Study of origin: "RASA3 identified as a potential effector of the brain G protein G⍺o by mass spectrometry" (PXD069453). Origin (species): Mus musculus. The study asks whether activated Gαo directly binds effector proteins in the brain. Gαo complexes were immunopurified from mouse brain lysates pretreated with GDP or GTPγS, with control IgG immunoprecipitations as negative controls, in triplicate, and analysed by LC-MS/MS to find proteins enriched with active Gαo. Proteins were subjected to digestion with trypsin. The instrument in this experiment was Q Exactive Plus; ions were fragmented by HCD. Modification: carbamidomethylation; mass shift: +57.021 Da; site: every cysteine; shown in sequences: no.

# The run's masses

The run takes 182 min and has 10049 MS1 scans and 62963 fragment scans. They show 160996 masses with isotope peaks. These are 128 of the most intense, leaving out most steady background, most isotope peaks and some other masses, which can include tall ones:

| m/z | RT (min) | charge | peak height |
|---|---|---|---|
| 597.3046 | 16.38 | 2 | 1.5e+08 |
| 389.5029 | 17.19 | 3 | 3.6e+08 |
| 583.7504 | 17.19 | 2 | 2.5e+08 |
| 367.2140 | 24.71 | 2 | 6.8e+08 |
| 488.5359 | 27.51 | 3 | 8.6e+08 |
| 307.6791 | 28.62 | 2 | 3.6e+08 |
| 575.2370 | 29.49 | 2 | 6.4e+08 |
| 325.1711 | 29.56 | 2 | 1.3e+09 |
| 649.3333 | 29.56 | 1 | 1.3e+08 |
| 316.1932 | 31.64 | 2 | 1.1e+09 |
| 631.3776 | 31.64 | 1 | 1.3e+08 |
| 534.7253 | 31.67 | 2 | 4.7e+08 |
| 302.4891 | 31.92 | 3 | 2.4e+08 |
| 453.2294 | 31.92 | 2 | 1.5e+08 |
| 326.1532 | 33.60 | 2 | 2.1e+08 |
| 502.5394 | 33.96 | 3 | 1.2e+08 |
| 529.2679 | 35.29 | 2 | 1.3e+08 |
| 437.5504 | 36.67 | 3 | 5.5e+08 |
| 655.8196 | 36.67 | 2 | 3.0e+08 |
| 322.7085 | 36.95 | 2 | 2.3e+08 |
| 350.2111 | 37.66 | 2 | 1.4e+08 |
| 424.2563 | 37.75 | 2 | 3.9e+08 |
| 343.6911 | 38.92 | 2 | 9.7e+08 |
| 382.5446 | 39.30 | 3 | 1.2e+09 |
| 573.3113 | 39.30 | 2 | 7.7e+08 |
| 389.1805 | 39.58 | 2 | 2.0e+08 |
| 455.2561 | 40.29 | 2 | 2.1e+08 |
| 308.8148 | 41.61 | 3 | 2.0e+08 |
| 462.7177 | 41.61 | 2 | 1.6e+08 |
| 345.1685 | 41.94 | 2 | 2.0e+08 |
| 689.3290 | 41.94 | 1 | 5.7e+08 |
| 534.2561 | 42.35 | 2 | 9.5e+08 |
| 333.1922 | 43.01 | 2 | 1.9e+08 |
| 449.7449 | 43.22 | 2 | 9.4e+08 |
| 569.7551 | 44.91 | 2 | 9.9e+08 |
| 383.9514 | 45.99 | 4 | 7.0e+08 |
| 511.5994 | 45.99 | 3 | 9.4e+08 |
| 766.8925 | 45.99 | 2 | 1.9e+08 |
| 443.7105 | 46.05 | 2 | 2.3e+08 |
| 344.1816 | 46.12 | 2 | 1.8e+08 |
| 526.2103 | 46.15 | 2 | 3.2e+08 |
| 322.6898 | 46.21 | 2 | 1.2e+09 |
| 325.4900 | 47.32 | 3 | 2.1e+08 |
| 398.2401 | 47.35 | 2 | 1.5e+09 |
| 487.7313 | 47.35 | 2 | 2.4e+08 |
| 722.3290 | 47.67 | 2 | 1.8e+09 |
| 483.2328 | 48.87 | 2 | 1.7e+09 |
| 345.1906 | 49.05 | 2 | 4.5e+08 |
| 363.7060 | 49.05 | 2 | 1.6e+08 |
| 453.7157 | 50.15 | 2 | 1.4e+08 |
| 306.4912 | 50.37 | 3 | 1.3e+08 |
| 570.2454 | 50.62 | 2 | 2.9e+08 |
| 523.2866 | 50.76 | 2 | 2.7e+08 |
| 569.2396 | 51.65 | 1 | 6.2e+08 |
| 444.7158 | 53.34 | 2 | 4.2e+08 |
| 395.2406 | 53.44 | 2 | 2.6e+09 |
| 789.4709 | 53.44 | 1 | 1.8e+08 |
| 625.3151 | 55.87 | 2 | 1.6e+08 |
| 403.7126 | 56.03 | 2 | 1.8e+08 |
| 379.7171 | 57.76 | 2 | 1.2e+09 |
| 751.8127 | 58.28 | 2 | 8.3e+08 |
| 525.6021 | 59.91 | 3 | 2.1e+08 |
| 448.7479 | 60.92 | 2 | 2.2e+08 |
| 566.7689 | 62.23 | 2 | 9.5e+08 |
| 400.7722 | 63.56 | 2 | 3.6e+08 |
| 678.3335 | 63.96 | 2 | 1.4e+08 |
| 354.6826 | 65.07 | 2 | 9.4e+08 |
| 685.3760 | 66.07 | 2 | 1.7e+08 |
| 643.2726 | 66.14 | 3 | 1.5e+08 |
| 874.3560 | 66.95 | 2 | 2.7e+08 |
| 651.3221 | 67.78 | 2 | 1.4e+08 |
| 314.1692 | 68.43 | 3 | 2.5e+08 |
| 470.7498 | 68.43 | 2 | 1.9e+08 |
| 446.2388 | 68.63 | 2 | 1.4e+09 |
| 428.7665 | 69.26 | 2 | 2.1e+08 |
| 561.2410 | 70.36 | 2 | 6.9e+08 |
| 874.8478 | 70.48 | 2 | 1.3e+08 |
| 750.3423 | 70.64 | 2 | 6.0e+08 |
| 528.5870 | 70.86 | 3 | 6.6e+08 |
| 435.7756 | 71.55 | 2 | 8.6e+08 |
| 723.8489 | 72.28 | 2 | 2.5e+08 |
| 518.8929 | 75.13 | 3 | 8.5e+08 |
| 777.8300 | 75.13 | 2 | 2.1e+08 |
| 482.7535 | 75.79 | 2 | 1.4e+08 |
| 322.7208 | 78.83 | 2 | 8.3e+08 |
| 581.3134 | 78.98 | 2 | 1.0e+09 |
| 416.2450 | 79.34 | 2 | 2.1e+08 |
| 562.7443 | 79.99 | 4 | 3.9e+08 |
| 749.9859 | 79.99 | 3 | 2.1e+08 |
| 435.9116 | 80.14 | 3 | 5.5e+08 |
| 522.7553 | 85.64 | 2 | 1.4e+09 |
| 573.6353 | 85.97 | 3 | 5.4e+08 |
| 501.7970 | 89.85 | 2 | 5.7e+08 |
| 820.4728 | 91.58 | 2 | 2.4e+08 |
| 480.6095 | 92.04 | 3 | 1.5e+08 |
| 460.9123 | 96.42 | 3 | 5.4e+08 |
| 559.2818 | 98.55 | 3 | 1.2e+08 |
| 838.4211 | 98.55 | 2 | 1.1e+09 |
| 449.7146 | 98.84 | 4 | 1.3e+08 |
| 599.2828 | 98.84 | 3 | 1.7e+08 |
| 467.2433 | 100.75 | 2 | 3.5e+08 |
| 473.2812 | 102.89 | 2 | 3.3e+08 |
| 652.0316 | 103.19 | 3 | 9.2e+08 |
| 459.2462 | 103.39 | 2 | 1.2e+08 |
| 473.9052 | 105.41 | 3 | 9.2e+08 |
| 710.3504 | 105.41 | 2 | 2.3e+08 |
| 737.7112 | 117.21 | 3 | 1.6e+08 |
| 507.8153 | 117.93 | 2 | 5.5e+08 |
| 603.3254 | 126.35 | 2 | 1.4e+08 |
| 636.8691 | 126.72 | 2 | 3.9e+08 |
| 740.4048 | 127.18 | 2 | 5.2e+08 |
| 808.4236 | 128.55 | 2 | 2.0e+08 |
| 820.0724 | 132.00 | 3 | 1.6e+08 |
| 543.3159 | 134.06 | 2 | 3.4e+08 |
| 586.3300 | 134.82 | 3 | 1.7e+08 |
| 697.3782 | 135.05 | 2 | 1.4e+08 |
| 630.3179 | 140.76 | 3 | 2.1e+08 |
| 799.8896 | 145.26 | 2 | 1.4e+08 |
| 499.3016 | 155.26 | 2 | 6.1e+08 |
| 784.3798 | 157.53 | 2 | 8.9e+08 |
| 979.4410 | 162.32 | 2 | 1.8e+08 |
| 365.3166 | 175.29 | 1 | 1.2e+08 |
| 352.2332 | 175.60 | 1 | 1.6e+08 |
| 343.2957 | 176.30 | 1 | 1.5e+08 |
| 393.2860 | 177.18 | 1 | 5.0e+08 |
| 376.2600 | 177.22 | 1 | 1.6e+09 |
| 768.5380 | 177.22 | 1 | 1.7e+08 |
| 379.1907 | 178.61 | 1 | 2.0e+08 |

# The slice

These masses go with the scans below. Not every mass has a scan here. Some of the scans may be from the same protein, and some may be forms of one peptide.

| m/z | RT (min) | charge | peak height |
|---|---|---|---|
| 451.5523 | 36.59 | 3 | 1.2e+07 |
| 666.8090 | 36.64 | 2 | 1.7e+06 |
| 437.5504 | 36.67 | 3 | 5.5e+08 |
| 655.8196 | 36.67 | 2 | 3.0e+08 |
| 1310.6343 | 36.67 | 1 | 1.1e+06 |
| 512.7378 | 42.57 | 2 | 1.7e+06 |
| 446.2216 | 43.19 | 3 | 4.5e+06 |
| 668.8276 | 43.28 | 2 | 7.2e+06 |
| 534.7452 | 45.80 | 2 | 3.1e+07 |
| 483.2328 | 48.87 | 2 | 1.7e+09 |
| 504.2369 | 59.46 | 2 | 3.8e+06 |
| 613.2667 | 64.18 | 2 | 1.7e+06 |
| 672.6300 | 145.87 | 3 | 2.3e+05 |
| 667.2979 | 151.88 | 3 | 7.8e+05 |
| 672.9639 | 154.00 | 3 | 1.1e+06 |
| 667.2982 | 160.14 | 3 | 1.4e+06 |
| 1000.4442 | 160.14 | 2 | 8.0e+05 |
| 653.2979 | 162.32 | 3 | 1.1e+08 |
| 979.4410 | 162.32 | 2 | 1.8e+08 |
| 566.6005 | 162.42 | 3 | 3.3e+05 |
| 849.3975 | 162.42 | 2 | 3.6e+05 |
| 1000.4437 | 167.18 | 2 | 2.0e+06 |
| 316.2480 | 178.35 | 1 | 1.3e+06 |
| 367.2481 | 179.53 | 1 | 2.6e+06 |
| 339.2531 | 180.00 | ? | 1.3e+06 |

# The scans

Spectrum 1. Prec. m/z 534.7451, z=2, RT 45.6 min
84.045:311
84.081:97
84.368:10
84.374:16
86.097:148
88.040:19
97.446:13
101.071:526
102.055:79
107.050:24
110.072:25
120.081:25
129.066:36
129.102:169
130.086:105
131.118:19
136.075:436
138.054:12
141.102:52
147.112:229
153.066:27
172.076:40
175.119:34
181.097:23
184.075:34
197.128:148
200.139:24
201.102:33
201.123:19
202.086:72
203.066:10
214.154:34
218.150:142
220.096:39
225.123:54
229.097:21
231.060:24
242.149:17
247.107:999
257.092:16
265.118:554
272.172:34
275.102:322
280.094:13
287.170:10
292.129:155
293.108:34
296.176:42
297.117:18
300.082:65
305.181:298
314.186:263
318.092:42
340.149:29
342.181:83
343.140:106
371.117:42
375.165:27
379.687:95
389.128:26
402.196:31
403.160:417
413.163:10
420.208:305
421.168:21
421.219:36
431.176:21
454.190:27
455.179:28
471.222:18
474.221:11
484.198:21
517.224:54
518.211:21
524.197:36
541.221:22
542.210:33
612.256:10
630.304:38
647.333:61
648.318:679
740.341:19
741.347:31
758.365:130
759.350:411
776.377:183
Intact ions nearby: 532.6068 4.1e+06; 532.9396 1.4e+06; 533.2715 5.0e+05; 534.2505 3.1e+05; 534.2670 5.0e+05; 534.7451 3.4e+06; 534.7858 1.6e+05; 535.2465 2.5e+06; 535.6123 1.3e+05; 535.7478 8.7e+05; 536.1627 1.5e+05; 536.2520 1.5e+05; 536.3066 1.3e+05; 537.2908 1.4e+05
Interpreted peaks: imm E-18 = 84.045, imm K-17 = 84.081, imm L/I = 86.097, imm D = 88.040, imm Q = 101.071, a1 = 102.055, y1-18 = 129.102, y1-17 = 130.086, imm Y = 136.075, y1 = 147.112, y2-18 = 200.139, y2-17 = 201.123, int(DS) = 203.066, int(QL-28) = 214.154, y2 = 218.150, int(N[Deamidated]D) = 231.060, int(QL) = 242.149, a2 = 265.118, b2-18 = 275.102, y3-18 = 287.170, int(YQ) = 292.129, int(N[Deamidated]DS-18) = 300.082, y3 = 305.181, int(N[Deamidated]DS) = 318.092, y7-18^2 = 379.687, int(N[Deamidated]DSA) = 389.128, y4-18 = 402.196, b3-18 = 403.160, y4 = 420.208, b3 = 421.168, int(LN[Deamidated]DS) = 431.176, b4-17 = 517.224, y5-17 = 518.211, y6-18 = 630.304, y6 = 648.318, y7-18 = 758.365, y7-17 = 759.350, y7 = 776.377
Sequence: EYQLN[Deamidated]DSAK
Conf.: confident
From: Guanine nucleotide-binding protein G(o) subunit alpha (Gnao1, P18872)

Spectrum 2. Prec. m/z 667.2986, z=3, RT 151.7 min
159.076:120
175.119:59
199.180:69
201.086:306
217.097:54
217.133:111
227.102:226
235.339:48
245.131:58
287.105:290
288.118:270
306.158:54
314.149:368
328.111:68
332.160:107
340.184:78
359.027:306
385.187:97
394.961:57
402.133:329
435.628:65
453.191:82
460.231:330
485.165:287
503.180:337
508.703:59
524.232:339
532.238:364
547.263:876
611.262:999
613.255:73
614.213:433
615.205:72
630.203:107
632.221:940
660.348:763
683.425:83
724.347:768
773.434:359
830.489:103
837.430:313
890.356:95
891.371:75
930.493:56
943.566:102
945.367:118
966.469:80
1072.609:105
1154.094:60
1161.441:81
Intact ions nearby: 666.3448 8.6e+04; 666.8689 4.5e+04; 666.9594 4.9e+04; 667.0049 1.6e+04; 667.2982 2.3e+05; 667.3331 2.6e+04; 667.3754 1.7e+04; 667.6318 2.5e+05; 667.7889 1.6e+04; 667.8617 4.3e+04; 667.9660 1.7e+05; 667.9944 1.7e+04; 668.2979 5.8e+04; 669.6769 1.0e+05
Interpreted peaks: int(SA) = 159.076, y1 = 175.119, int(AE) = 201.086, y3^2 = 227.102, b2 = 287.105, int(SAE) = 288.118, y2 = 306.158, int(PFS-18) = 314.149, int(PFS) = 332.160, b3 = 402.133, y3 = 453.191, y4-64 = 460.231, b4-18 = 485.165, b4 = 503.180, y4 = 524.232, int(PFSAE) = 532.238, y5-64 = 547.263, y5 = 611.262, b5-18 = 614.213, b5 = 632.221, y6-64 = 660.348, y6 = 724.347, y7-64 = 773.434, y7 = 837.430, b8-18 = 945.367, y8 = 966.469
Sequence: [Delta:H(2)C(2)]-MEDTEPFSAELLSAM[Oxidation]MR
Conf.: leaning
Alternatives: [Delta:H(2)C(2)]-MEDTEPFSAELLSAMM[Oxidation]R (doubtful)
Same sequence; the site is what is uncertain.
From: Guanine nucleotide-binding protein G(o) subunit alpha (Gnao1, P18872)

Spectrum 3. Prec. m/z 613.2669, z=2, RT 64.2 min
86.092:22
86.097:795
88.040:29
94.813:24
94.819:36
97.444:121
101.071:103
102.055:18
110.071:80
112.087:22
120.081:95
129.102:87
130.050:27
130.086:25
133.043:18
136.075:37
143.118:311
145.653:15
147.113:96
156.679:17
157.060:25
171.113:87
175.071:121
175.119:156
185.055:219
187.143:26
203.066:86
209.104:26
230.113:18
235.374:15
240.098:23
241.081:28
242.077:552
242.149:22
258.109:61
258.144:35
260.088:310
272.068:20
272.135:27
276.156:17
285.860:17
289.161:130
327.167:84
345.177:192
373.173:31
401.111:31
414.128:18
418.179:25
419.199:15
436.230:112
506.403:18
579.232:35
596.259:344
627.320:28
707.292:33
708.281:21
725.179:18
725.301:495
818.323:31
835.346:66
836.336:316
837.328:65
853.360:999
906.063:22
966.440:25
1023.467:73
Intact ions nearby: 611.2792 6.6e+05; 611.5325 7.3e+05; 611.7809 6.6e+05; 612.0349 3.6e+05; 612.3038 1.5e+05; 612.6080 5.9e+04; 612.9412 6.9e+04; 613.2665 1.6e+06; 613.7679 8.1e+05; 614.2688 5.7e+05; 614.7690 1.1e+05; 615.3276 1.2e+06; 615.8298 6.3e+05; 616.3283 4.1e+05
Interpreted peaks: imm L/I = 86.097, a1 = 88.040, imm Q = 101.071, imm E = 102.055, imm R-17 = 112.087, imm F = 120.081, imm C(cam) = 133.043, int(GI-28) = 143.118, int(GI) = 171.113, a2 = 175.071, y1 = 175.119, b2-18 = 185.055, b2 = 203.066, int(QE-28) = 230.113, int(QE-18) = 240.098, b3-18 = 242.077, int(IQ) = 242.149, int(QE) = 258.109, int(SGI) = 258.144, b3 = 260.088, y2-17 = 272.135, y2 = 289.161, a4 = 345.177, b4 = 373.173, y6-18^2 = 418.179, y3-17 = 419.199, y3 = 436.230, y4-17 = 579.232, y4 = 596.259, y5-18 = 707.292, y5-17 = 708.281, y5 = 725.301, y6-18 = 835.346, y6-17 = 836.336, y6 = 853.360, y7 = 966.440, y8 = 1023.467
Sequence: DSGIQECFNR
Conf.: confident
From: Guanine nucleotide-binding protein G(o) subunit alpha (Gnao1, P18872)

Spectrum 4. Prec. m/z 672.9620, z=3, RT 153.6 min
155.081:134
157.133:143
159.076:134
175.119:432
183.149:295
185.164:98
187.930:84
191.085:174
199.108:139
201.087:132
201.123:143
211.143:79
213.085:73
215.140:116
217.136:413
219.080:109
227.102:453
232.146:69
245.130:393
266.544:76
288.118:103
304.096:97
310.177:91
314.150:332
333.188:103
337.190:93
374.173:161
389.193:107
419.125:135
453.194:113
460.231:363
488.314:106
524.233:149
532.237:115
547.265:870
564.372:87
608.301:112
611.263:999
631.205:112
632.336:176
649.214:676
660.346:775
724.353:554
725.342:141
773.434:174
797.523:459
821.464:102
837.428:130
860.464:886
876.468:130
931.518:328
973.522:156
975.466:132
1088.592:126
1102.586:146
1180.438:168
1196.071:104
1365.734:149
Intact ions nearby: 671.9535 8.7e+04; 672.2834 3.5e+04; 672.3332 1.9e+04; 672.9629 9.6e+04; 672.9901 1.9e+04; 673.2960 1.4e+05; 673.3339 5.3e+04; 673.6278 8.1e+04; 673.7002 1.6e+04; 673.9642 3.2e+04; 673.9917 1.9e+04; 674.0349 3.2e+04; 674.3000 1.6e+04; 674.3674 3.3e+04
Interpreted peaks: y1 = 175.119, y3^2 = 227.102, int(SAE) = 288.118, b2 = 304.096, int(EPF) = 374.173, b3 = 419.125, y3 = 453.194, y4-64 = 460.231, y4 = 524.233, int(PFSAE) = 532.237, y5-64 = 547.265, y5 = 611.263, b5-18 = 631.205, b5 = 649.214, y6-64 = 660.346, y6 = 724.353, y7-64 = 773.434, y7 = 837.428, b10 = 1180.438
Sequence: [Carbamyl]-MEDTEPFSAELLSAMM[Oxidation]R
Conf.: tentative
Alternatives: [Carbamyl]-MEDTEPFSAELLSAM[Oxidation]MR (tentative)
Same sequence; the site is what is uncertain.
From: Guanine nucleotide-binding protein G(o) subunit alpha (Gnao1, P18872)

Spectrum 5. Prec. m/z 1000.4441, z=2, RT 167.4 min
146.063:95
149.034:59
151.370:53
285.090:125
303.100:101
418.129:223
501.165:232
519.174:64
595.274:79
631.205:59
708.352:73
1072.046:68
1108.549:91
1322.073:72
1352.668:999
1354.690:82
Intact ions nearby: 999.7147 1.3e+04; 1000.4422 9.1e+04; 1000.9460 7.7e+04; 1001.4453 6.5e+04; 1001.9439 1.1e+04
Interpreted peaks: a1 = 146.063, b2-18 = 285.090, b2 = 303.100, b3 = 418.129, b4-18 = 501.165, b4 = 519.174, y5 = 595.274, y6 = 708.352, y10 = 1108.549, y12 = 1352.668
Sequence: [Acetyl]-MEDTEPFSAELLSAMMR
Conf.: tentative
From: Guanine nucleotide-binding protein G(o) subunit alpha (Gnao1, P18872), if the peptide is right

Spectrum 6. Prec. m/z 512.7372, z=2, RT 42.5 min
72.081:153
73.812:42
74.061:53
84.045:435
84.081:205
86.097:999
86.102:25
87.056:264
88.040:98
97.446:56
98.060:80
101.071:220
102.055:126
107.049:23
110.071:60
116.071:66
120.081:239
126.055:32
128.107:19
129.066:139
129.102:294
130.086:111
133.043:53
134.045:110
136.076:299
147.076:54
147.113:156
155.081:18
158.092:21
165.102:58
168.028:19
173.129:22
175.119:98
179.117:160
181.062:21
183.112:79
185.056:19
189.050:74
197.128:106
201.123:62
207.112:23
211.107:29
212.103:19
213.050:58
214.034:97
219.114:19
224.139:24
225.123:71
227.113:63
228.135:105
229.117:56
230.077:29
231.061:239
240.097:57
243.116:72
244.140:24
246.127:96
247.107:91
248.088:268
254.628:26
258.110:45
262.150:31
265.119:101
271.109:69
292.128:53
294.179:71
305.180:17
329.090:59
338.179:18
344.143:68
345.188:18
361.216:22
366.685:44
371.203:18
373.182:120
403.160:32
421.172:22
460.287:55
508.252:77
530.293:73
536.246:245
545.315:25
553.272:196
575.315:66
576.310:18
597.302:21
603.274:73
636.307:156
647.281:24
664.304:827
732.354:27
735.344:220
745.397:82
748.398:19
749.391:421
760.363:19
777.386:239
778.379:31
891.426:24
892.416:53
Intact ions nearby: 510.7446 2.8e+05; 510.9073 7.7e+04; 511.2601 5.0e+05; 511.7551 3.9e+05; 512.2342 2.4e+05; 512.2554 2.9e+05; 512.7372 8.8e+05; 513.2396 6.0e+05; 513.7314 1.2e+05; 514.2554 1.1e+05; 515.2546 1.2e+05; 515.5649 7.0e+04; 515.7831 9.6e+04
Interpreted peaks: imm E-18 = 84.045, imm L/I = 86.097, imm N = 87.056, imm D = 88.040, imm Q = 101.071, imm E = 102.055, y1 = 134.045, imm Y = 136.076, b2-17 = 227.113, y2-18 = 230.077, y2-17 = 231.061, b2 = 244.140, y2 = 248.088, y3-17 = 344.143, a3 = 345.188, b3 = 373.182, int(EYQ-18) = 403.160, int(EYQ) = 421.172, a4 = 508.252, b4 = 536.246, a5 = 636.307, b5-17 = 647.281, b5 = 664.304, a6 = 749.391, b6-17 = 760.363, b6 = 777.386, b7 = 891.426
Sequence: SREYQLND
Conf.: confident
From: Guanine nucleotide-binding protein G(o) subunit alpha (Gnao1, P18872) (or a close relative)

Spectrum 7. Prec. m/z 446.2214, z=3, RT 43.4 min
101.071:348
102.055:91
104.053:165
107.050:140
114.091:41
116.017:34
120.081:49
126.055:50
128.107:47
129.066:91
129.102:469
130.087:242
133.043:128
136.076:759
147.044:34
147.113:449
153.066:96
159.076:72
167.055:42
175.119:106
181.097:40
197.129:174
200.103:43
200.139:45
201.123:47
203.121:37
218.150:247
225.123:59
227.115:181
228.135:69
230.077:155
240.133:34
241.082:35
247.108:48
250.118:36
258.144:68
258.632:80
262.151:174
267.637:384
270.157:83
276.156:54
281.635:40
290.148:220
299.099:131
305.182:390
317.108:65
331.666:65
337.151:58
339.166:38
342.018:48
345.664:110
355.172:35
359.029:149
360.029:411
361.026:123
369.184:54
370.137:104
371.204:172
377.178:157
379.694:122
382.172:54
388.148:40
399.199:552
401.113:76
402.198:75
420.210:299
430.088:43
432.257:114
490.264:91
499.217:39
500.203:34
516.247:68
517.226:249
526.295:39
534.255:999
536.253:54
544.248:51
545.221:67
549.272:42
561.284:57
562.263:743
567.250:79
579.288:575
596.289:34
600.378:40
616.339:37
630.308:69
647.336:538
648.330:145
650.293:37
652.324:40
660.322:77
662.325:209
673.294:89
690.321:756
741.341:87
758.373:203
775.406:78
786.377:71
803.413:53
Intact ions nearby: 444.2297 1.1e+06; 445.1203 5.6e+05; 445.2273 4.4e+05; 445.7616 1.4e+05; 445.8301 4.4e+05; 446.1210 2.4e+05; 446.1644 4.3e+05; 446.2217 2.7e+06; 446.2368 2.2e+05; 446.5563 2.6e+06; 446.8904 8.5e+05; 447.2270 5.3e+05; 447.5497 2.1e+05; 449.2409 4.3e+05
Relative to scan 1, this peptide measures about 268.17 Da heavier. Shared peaks include that scan's y1, y2, y3 and y4.
Interpreted peaks: imm Q = 101.071, imm E = 102.055, y1-18 = 129.102, y1-17 = 130.087, imm Y = 136.076, y1 = 147.113, int(SA) = 159.076, b3^2 = 200.103, y2-18 = 200.139, y2-17 = 201.123, y2 = 218.150, int(LN) = 228.135, int(ND) = 230.077, b2 = 270.157, b4^2 = 281.635, int(NDS-18) = 299.099, y3 = 305.182, int(NDS) = 317.108, b5-17^2 = 337.151, b5^2 = 345.664, a3 = 371.204, b3-17 = 382.172, int(NDSA) = 388.148, b3 = 399.199, y4-18 = 402.198, y4 = 420.210, y5-18 = 516.247, y5-17 = 517.226, y5 = 534.255, b4-18 = 544.248, b4 = 562.263, y6-17 = 630.308, y6 = 647.336, a5 = 662.325, b5-17 = 673.294, b5 = 690.321, y7-17 = 758.373, a6 = 775.406, b6-17 = 786.377, b6 = 803.413
Sequence: [Delta:H(2)C(2)]-SREYQLNDSAK
Conf.: fairly confident
From: Guanine nucleotide-binding protein G(o) subunit alpha (Gnao1, P18872)

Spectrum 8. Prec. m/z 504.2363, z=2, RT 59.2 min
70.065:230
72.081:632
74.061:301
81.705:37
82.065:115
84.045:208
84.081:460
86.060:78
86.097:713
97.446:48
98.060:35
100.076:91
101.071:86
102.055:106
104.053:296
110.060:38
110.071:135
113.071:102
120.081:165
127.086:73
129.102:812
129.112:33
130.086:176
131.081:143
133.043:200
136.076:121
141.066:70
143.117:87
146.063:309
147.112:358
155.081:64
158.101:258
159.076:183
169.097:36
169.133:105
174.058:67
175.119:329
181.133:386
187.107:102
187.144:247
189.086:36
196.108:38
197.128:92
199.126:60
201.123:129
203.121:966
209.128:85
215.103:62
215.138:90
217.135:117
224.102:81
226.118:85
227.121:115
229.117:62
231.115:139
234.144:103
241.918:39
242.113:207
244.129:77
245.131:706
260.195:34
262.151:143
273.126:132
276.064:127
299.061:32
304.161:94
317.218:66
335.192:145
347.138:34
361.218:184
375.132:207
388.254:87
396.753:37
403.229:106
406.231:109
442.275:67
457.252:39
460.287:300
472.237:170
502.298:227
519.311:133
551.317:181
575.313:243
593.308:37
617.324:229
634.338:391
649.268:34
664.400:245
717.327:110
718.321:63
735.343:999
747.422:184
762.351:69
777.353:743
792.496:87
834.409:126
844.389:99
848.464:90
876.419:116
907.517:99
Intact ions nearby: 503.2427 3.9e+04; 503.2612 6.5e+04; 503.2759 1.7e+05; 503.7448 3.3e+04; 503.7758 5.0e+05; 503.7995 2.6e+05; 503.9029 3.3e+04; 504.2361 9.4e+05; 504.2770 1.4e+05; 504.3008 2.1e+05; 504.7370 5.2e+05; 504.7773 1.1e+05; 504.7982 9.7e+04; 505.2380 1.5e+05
Interpreted peaks: imm V = 72.081, imm M = 104.053, imm R = 129.112, imm C(cam) = 133.043, a1 = 146.063, b1 = 174.058, y1 = 175.119, a2 = 245.131, y2 = 262.151, b2 = 273.126, y3 = 361.218, int(VCD) = 375.132, y4-18 = 442.275, y4 = 460.287, y5 = 575.313, y6-18 = 717.327, y6-17 = 718.321, y6 = 735.343, y7 = 834.409
Sequence: [Acetyl]-MVCDVVSR
Conf.: leaning
From: Guanine nucleotide-binding protein G(o) subunit alpha (Gnao1, P18872), if the peptide is right

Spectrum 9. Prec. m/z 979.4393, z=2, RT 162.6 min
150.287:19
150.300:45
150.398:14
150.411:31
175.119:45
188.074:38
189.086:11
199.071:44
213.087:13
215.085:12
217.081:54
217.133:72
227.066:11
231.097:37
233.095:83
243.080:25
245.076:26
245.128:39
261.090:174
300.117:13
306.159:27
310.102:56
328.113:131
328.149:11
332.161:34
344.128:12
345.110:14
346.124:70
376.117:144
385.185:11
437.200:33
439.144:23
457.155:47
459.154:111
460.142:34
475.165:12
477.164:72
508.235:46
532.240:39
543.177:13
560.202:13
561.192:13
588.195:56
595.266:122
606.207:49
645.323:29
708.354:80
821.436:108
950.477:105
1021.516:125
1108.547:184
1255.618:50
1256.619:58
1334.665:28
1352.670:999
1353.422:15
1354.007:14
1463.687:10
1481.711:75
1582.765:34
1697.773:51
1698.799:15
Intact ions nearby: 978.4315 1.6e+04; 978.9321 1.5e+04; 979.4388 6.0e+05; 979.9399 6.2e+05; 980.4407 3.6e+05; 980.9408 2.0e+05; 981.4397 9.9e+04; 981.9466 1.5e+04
Interpreted peaks: y1 = 175.119, int(DT-28) = 189.086, int(DT-18) = 199.071, int(TE-18) = 213.087, int(DT) = 217.081, int(PF-28) = 217.133, int(ED-18) = 227.066, int(TE) = 231.097, a2 = 233.095, b2-18 = 243.080, int(ED) = 245.076, int(PF) = 245.128, b2 = 261.090, y2 = 306.159, int(EDT-18) = 328.113, int(TEP) = 328.149, int(PFS) = 332.161, int(EDT) = 346.124, b3 = 376.117, y3 = 437.200, b4-18 = 459.154, int(EDTE) = 475.165, b4 = 477.164, y4 = 508.235, int(PFSAE) = 532.240, b5-18 = 588.195, y5 = 595.266, b5 = 606.207, int(PFSAEL) = 645.323, y6 = 708.354, y7 = 821.436, y8 = 950.477, y9 = 1021.516, y10 = 1108.547, y11 = 1255.618, y11 isotope = 1256.619, y12-18 = 1334.665, y12 = 1352.670, y13 = 1481.711, y14 = 1582.765, y15 = 1697.773
Sequence: MEDTEPFSAELLSAMMR
Conf.: confident
From: Guanine nucleotide-binding protein G(o) subunit alpha (Gnao1, P18872)

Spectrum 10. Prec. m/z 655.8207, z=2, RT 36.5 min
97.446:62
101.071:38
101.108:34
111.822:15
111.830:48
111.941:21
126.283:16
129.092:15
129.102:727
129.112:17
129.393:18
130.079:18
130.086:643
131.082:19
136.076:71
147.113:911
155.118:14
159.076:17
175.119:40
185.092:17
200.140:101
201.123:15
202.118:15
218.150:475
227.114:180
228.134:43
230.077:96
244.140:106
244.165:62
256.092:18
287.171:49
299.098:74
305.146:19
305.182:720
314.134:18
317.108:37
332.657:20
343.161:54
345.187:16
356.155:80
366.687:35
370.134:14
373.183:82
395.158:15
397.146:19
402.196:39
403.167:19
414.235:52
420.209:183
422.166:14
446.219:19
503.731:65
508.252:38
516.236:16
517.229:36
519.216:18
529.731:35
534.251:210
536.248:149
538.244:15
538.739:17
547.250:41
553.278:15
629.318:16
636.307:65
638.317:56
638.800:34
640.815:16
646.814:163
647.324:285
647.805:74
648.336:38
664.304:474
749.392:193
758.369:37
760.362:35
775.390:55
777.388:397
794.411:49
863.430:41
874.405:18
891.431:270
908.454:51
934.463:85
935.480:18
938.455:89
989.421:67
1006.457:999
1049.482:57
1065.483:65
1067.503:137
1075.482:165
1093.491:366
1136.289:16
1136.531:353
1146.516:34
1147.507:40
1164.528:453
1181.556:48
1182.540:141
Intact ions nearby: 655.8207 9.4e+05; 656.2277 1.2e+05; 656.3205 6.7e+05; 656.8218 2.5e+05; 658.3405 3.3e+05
Against scan 7, this peptide measures about 26.02 Da lighter. The peaks in common include scan 7's y1, y2, y3, y4 and y5. Moved by the same mass, divided by the ion's charge: that scan's b2 to 244.140, b3 to 373.183, b4 to 536.248, b5 to 664.304, b5^2 to 332.657.
Interpreted peaks: imm Q = 101.071, imm K = 101.108, y1-18 = 129.102, imm R = 129.112, y1-17 = 130.086, int(SA-28) = 131.082, imm Y = 136.076, y1 = 147.113, int(SA) = 159.076, y2-18 = 200.140, y2-17 = 201.123, y2 = 218.150, b2-17 = 227.114, int(LN) = 228.134, int(ND) = 230.077, b2 = 244.140, y3-18 = 287.171, int(NDS-18) = 299.098, y3 = 305.182, int(NDS) = 317.108, b5^2 = 332.657, int(LND) = 343.161, a3 = 345.187, b3-17 = 356.155, b3 = 373.183, y4-18 = 402.196, y4 = 420.209, b7^2 = 446.219, b8^2 = 503.731, a4 = 508.252, y5-18 = 516.236, y5-17 = 517.229, b4-17 = 519.216, y5 = 534.251, b4 = 536.248, b9-18^2 = 538.244, b9-17^2 = 538.739, b9^2 = 547.250, a5 = 636.307, parent-18^2 = 646.814, b5 = 664.304, a6 = 749.392, y7-17 = 758.369, b6-17 = 760.362, y7 = 775.390, b6 = 777.388, a7 = 863.430, b7-17 = 874.405, b7 = 891.431, y8 = 938.455, b8 = 1006.457, y9-18 = 1049.482, y9 = 1067.503, b9-18 = 1075.482, b9 = 1093.491, a10 = 1136.531, b10-18 = 1146.516, b10-17 = 1147.507, b10 = 1164.528
Sequence: SREYQLNDSAK
Conf.: confident
From: Guanine nucleotide-binding protein G(o) subunit alpha (Gnao1, P18872)

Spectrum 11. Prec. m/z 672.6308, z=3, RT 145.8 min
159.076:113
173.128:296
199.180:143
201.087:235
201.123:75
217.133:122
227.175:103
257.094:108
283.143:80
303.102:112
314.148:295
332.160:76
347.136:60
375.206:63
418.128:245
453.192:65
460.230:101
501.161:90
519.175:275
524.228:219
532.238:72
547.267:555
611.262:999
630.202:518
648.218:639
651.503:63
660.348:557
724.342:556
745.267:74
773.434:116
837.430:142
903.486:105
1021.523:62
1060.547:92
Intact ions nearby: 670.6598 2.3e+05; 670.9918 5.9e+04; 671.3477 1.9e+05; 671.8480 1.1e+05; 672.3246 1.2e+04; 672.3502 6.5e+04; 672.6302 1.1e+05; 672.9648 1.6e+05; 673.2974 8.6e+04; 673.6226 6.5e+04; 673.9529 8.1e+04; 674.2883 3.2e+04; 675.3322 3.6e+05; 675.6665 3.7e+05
Interpreted peaks: int(SA) = 159.076, int(LS-28) = 173.128, int(LL-28) = 199.180, int(AE) = 201.087, int(LS) = 201.123, int(LL) = 227.175, b2 = 303.102, int(PFS-18) = 314.148, int(PFS) = 332.160, b3 = 418.128, y3 = 453.192, y4-64 = 460.230, b4-18 = 501.161, b4 = 519.175, y4 = 524.228, int(PFSAE) = 532.238, y5-64 = 547.267, y5 = 611.262, b5-18 = 630.202, b5 = 648.218, y6-64 = 660.348, y6 = 724.342, b6 = 745.267, y7-64 = 773.434, y7 = 837.430, y10-64 = 1060.547
Sequence: [Acetyl]-MEDTEPFSAELLSAMM[Oxidation]R
Conf.: tentative
Alternatives: [Acetyl]-MEDTEPFSAELLSAM[Oxidation]MR (tentative)
Same sequence; the site is what is uncertain.
From: Guanine nucleotide-binding protein G(o) subunit alpha (Gnao1, P18872)

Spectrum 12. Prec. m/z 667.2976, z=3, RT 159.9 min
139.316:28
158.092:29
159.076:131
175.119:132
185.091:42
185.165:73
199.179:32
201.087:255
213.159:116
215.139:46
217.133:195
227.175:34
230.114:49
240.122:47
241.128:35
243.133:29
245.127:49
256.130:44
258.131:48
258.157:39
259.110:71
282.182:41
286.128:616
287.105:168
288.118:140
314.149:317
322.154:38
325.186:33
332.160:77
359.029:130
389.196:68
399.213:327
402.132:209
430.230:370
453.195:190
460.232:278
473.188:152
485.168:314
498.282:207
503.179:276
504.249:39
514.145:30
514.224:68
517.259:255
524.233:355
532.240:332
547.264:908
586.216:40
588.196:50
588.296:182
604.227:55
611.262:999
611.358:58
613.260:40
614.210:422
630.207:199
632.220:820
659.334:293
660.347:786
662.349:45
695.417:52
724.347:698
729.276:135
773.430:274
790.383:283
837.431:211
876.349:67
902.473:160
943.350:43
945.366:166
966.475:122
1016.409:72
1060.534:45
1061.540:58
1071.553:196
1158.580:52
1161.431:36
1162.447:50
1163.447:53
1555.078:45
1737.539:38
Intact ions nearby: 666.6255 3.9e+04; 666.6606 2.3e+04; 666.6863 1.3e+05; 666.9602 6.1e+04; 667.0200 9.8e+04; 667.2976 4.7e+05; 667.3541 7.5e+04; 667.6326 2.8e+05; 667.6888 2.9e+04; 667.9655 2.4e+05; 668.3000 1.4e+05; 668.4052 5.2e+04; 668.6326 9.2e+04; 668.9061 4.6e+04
Interpreted peaks: y1-17 = 158.092, y1 = 175.119, y2-64 = 258.157, a2 = 259.110, b2 = 287.105, int(SAE) = 288.118, int(PFS-18) = 314.149, y2 = 322.154, int(PFS) = 332.160, y3-64 = 389.196, b3 = 402.132, y3 = 453.195, y4-64 = 460.232, b4-18 = 485.168, b4 = 503.179, y4 = 524.233, int(PFSAE) = 532.240, y5-64 = 547.264, a5 = 604.227, y5 = 611.262, b5-18 = 614.210, b5 = 632.220, y6-64 = 660.347, y6 = 724.347, b6 = 729.276, y7-64 = 773.430, y7 = 837.431, b7 = 876.349, y8-64 = 902.473, b8-18 = 945.366, y8 = 966.475, b9-18 = 1016.409, b10 = 1163.447
Sequence: [Delta:H(2)C(2)]-MEDTEPFSAELLSAMM[Oxidation]R
Conf.: fairly confident
From: Guanine nucleotide-binding protein G(o) subunit alpha (Gnao1, P18872)

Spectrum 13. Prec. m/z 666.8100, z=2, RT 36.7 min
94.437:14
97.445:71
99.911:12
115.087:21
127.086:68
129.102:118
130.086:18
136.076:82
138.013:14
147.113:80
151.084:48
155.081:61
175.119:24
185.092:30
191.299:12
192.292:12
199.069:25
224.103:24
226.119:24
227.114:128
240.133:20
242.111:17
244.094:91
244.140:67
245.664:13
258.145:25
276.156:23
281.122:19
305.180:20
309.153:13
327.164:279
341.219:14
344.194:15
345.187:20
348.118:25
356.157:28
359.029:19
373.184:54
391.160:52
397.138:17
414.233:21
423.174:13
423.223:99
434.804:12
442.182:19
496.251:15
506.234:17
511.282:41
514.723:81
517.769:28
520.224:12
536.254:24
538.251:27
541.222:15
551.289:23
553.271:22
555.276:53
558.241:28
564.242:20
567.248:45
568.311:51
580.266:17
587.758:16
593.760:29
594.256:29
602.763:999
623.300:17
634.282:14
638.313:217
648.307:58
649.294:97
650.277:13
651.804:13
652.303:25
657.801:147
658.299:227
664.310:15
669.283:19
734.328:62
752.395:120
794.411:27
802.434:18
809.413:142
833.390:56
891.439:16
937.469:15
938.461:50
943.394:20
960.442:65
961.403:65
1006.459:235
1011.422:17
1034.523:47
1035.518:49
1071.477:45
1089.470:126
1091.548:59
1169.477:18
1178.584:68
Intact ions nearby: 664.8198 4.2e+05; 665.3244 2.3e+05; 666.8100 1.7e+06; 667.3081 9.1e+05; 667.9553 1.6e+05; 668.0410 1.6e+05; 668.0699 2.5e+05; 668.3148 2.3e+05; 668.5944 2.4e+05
Relative to scan 10, this peptide measures about 21.98 Da heavier. Shared peaks include that scan's b2, b3, b4, b5, b7, y1 and y3. Moved by the same mass, divided by the ion's charge: that scan's b8^2 to 514.723, b9^2 to 558.241, y4 to 442.182, y8 to 960.442, y9 to 1089.470.
Interpreted peaks: y1-18 = 129.102, y1-17 = 130.086, imm Y = 136.076, y1 = 147.113, b2-17 = 227.114, b2 = 244.140, y3 = 305.180, a3 = 345.187, b3-17 = 356.157, b3 = 373.184, y4 = 442.182, b8^2 = 514.723, b4 = 536.254, b9^2 = 558.241, b10^2 = 593.760, b10^2 isotope = 594.256, y10^2 = 623.300, y6-17 = 652.303, parent-18^2 = 657.801, parent-17^2 = 658.299, b5 = 664.310, b7 = 891.439, y8-17 = 943.394, y8 = 960.442, b8-17 = 1011.422, y9-18 = 1071.477, y9 = 1089.470, b10-17 = 1169.477
Sequence: SREYQLNDSAK, carrying a sodium ion in place of a proton (+21.982 Da) at an undetermined site
Conf.: fairly confident
From: Guanine nucleotide-binding protein G(o) subunit alpha (Gnao1, P18872)

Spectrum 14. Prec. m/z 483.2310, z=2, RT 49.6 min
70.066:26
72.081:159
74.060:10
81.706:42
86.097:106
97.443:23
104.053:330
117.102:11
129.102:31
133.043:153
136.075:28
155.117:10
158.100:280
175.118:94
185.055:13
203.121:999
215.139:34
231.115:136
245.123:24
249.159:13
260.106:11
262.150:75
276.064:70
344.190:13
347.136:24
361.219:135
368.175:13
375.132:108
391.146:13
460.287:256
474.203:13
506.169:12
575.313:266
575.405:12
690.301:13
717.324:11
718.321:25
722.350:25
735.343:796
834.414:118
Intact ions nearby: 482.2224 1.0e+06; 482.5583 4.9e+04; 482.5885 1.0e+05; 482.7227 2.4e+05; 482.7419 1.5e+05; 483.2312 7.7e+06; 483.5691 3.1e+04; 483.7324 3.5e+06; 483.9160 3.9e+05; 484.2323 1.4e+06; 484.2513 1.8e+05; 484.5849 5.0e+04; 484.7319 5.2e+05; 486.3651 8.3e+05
Interpreted peaks: imm V = 72.081, imm M = 104.053, imm C(cam) = 133.043, y1 = 175.118, a2 = 203.121, b2 = 231.115, y2-17 = 245.123, int(VC) = 260.106, y2 = 262.150, int(CD) = 276.064, y3-17 = 344.190, y3 = 361.219, y6^2 = 368.175, int(VCD) = 375.132, b3 = 391.146, y4 = 460.287, int(VCDV) = 474.203, b4 = 506.169, y5 = 575.313, y6-17 = 718.321, y6 = 735.343, y7 = 834.414
Sequence: MVCDVVSR
Conf.: confident
From: Guanine nucleotide-binding protein G(o) subunit alpha (Gnao1, P18872)

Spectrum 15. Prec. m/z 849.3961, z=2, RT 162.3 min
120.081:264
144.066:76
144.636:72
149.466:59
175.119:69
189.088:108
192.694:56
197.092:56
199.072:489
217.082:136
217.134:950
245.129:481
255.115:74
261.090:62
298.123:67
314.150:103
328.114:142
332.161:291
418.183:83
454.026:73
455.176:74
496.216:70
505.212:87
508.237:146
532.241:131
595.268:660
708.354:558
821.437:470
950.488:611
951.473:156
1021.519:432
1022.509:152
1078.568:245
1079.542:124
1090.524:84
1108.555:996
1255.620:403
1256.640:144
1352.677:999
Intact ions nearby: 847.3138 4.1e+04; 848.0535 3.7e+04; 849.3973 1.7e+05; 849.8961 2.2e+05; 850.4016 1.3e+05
Relative to scan 9, the neutral mass is about 260.09 Da lighter. Shared peaks include that scan's y5, y6, y7, y8, y9, y10, y11 and y12. Shifted by that mass: that scan's b4 to 217.082 (b2 here).
Interpreted peaks: imm F = 120.081, y1 = 175.119, a2 = 189.088, b2-18 = 199.072, b2 = 217.082, int(PF-28) = 217.134, int(PF) = 245.129, int(PFS-18) = 314.150, b3-18 = 328.114, int(PFS) = 332.161, y4 = 508.237, int(PFSAE) = 532.241, y5 = 595.268, y6 = 708.354, y7 = 821.437, y8 = 950.488, y9 = 1021.519, y10 = 1108.555, y11 = 1255.620, y12 = 1352.677
Sequence: DTEPFSAELLSAMMR
Conf.: confident
From: Guanine nucleotide-binding protein G(o) subunit alpha (Gnao1, P18872)

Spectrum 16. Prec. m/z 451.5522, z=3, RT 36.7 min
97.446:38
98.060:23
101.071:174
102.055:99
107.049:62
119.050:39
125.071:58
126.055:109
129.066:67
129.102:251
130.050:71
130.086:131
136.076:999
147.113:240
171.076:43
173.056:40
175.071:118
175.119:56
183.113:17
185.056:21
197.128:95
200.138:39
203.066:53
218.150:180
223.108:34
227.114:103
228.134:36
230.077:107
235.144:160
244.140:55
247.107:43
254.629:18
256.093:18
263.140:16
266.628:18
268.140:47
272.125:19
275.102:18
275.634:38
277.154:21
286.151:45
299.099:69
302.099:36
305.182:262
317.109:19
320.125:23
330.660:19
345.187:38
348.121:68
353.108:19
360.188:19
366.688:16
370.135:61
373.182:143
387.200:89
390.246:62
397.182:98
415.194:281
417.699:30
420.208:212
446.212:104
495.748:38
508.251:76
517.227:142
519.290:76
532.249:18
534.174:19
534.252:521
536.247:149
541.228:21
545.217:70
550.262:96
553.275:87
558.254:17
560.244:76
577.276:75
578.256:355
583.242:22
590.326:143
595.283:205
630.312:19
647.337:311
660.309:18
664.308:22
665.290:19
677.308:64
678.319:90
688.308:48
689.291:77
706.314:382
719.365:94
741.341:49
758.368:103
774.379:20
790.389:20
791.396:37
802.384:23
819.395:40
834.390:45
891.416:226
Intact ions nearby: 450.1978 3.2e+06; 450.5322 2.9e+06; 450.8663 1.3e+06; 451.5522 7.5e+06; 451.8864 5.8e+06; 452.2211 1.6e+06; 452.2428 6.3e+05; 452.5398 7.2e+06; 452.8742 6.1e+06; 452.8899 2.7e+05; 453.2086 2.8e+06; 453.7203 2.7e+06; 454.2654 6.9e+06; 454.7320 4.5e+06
Against scan 10, the neutral mass is about 42.01 Da heavier. The peaks in common include that scan's y1, y2, y3, y4 and y5. Moved by the same mass: scan 10's b2 to 286.151, b3 to 415.194, b4 to 578.256, b5 to 706.314, b6 to 819.395.
Interpreted peaks: imm Q = 101.071, a1 = 102.055, y1-18 = 129.102, b1 = 130.050, y1-17 = 130.086, imm Y = 136.076, y1 = 147.113, int(DS-28) = 175.071, int(DS-18) = 185.056, y2-18 = 200.138, int(DS) = 203.066, y2 = 218.150, int(LN) = 228.134, int(ND) = 230.077, b2-18 = 268.140, b2 = 286.151, int(NDS-18) = 299.099, y3 = 305.182, int(NDS) = 317.109, a3 = 387.200, b3-18 = 397.182, b3 = 415.194, y4 = 420.208, y5-17 = 517.227, y5 = 534.252, a4 = 550.262, b4-18 = 560.244, int(REYQ) = 577.276, b4 = 578.256, y6-17 = 630.312, y6 = 647.337, a5 = 678.319, b5-18 = 688.308, b5-17 = 689.291, b5 = 706.314, y7-17 = 758.368, b6 = 819.395
Sequence: [Acetyl]-SREYQLNDSAK
Conf.: fairly confident
From: Guanine nucleotide-binding protein G(o) subunit alpha (Gnao1, P18872)

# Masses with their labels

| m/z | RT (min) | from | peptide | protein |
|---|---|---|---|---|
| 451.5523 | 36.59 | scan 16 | [Acetyl]-SREYQLNDSAK | Gnao1 |
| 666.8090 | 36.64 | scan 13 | SREYQLNDSAK + a sodium ion in place of a proton (+21.982 Da) (site open) | Gnao1 |
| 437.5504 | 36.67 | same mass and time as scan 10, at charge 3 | SREYQLNDSAK | Gnao1 |
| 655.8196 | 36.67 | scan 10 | SREYQLNDSAK | Gnao1 |
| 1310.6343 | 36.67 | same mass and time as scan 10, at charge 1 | SREYQLNDSAK | Gnao1 |
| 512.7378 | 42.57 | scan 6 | SREYQLND | Gnao1 (or a close relative) |
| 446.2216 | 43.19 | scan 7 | [Delta:H(2)C(2)]-SREYQLNDSAK | Gnao1 |
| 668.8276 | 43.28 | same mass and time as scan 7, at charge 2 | [Delta:H(2)C(2)]-SREYQLNDSAK | Gnao1 |
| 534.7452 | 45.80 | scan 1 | EYQLN[Deamidated]DSAK | Gnao1 |
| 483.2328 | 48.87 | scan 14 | MVCDVVSR | Gnao1 |
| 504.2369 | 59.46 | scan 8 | [Acetyl]-MVCDVVSR (uncertain) | Gnao1, if the peptide is right |
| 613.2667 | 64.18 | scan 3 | DSGIQECFNR | Gnao1 |
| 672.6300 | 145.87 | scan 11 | [Acetyl]-MEDTEPFSAELLSAMM[Oxidation]R (site uncertain) | Gnao1 |
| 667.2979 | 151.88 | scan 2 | [Delta:H(2)C(2)]-MEDTEPFSAELLSAM[Oxidation]MR (site uncertain) | Gnao1 |
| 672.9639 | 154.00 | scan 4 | [Carbamyl]-MEDTEPFSAELLSAMM[Oxidation]R (site uncertain) | Gnao1 |
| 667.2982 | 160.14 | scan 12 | [Delta:H(2)C(2)]-MEDTEPFSAELLSAMM[Oxidation]R | Gnao1 |
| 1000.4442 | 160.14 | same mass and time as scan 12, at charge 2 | [Delta:H(2)C(2)]-MEDTEPFSAELLSAMM[Oxidation]R | Gnao1 |
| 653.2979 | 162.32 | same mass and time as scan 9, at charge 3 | MEDTEPFSAELLSAMMR | Gnao1 |
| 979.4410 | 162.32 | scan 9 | MEDTEPFSAELLSAMMR | Gnao1 |
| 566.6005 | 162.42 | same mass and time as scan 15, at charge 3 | DTEPFSAELLSAMMR | Gnao1 |
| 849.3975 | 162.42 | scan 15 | DTEPFSAELLSAMMR | Gnao1 |
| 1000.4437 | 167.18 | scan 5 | [Acetyl]-MEDTEPFSAELLSAMMR (only a guess) | Gnao1, if the peptide is right |
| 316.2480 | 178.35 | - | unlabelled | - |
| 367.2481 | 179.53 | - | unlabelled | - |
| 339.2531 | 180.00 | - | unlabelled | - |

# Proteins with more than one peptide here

- Scans 1, 2, 3, 4, 6, 7, 9, 10, 11, 12, 13, 14, 15 and 16: 7 peptides of Guanine nucleotide-binding protein G(o) subunit alpha (Gnao1, P18872). These scans cover residues 106-130 and 134-154 of its 354 residues. 1 of the peptides could also come from a close relative. Scans 5 and 8 may belong here too.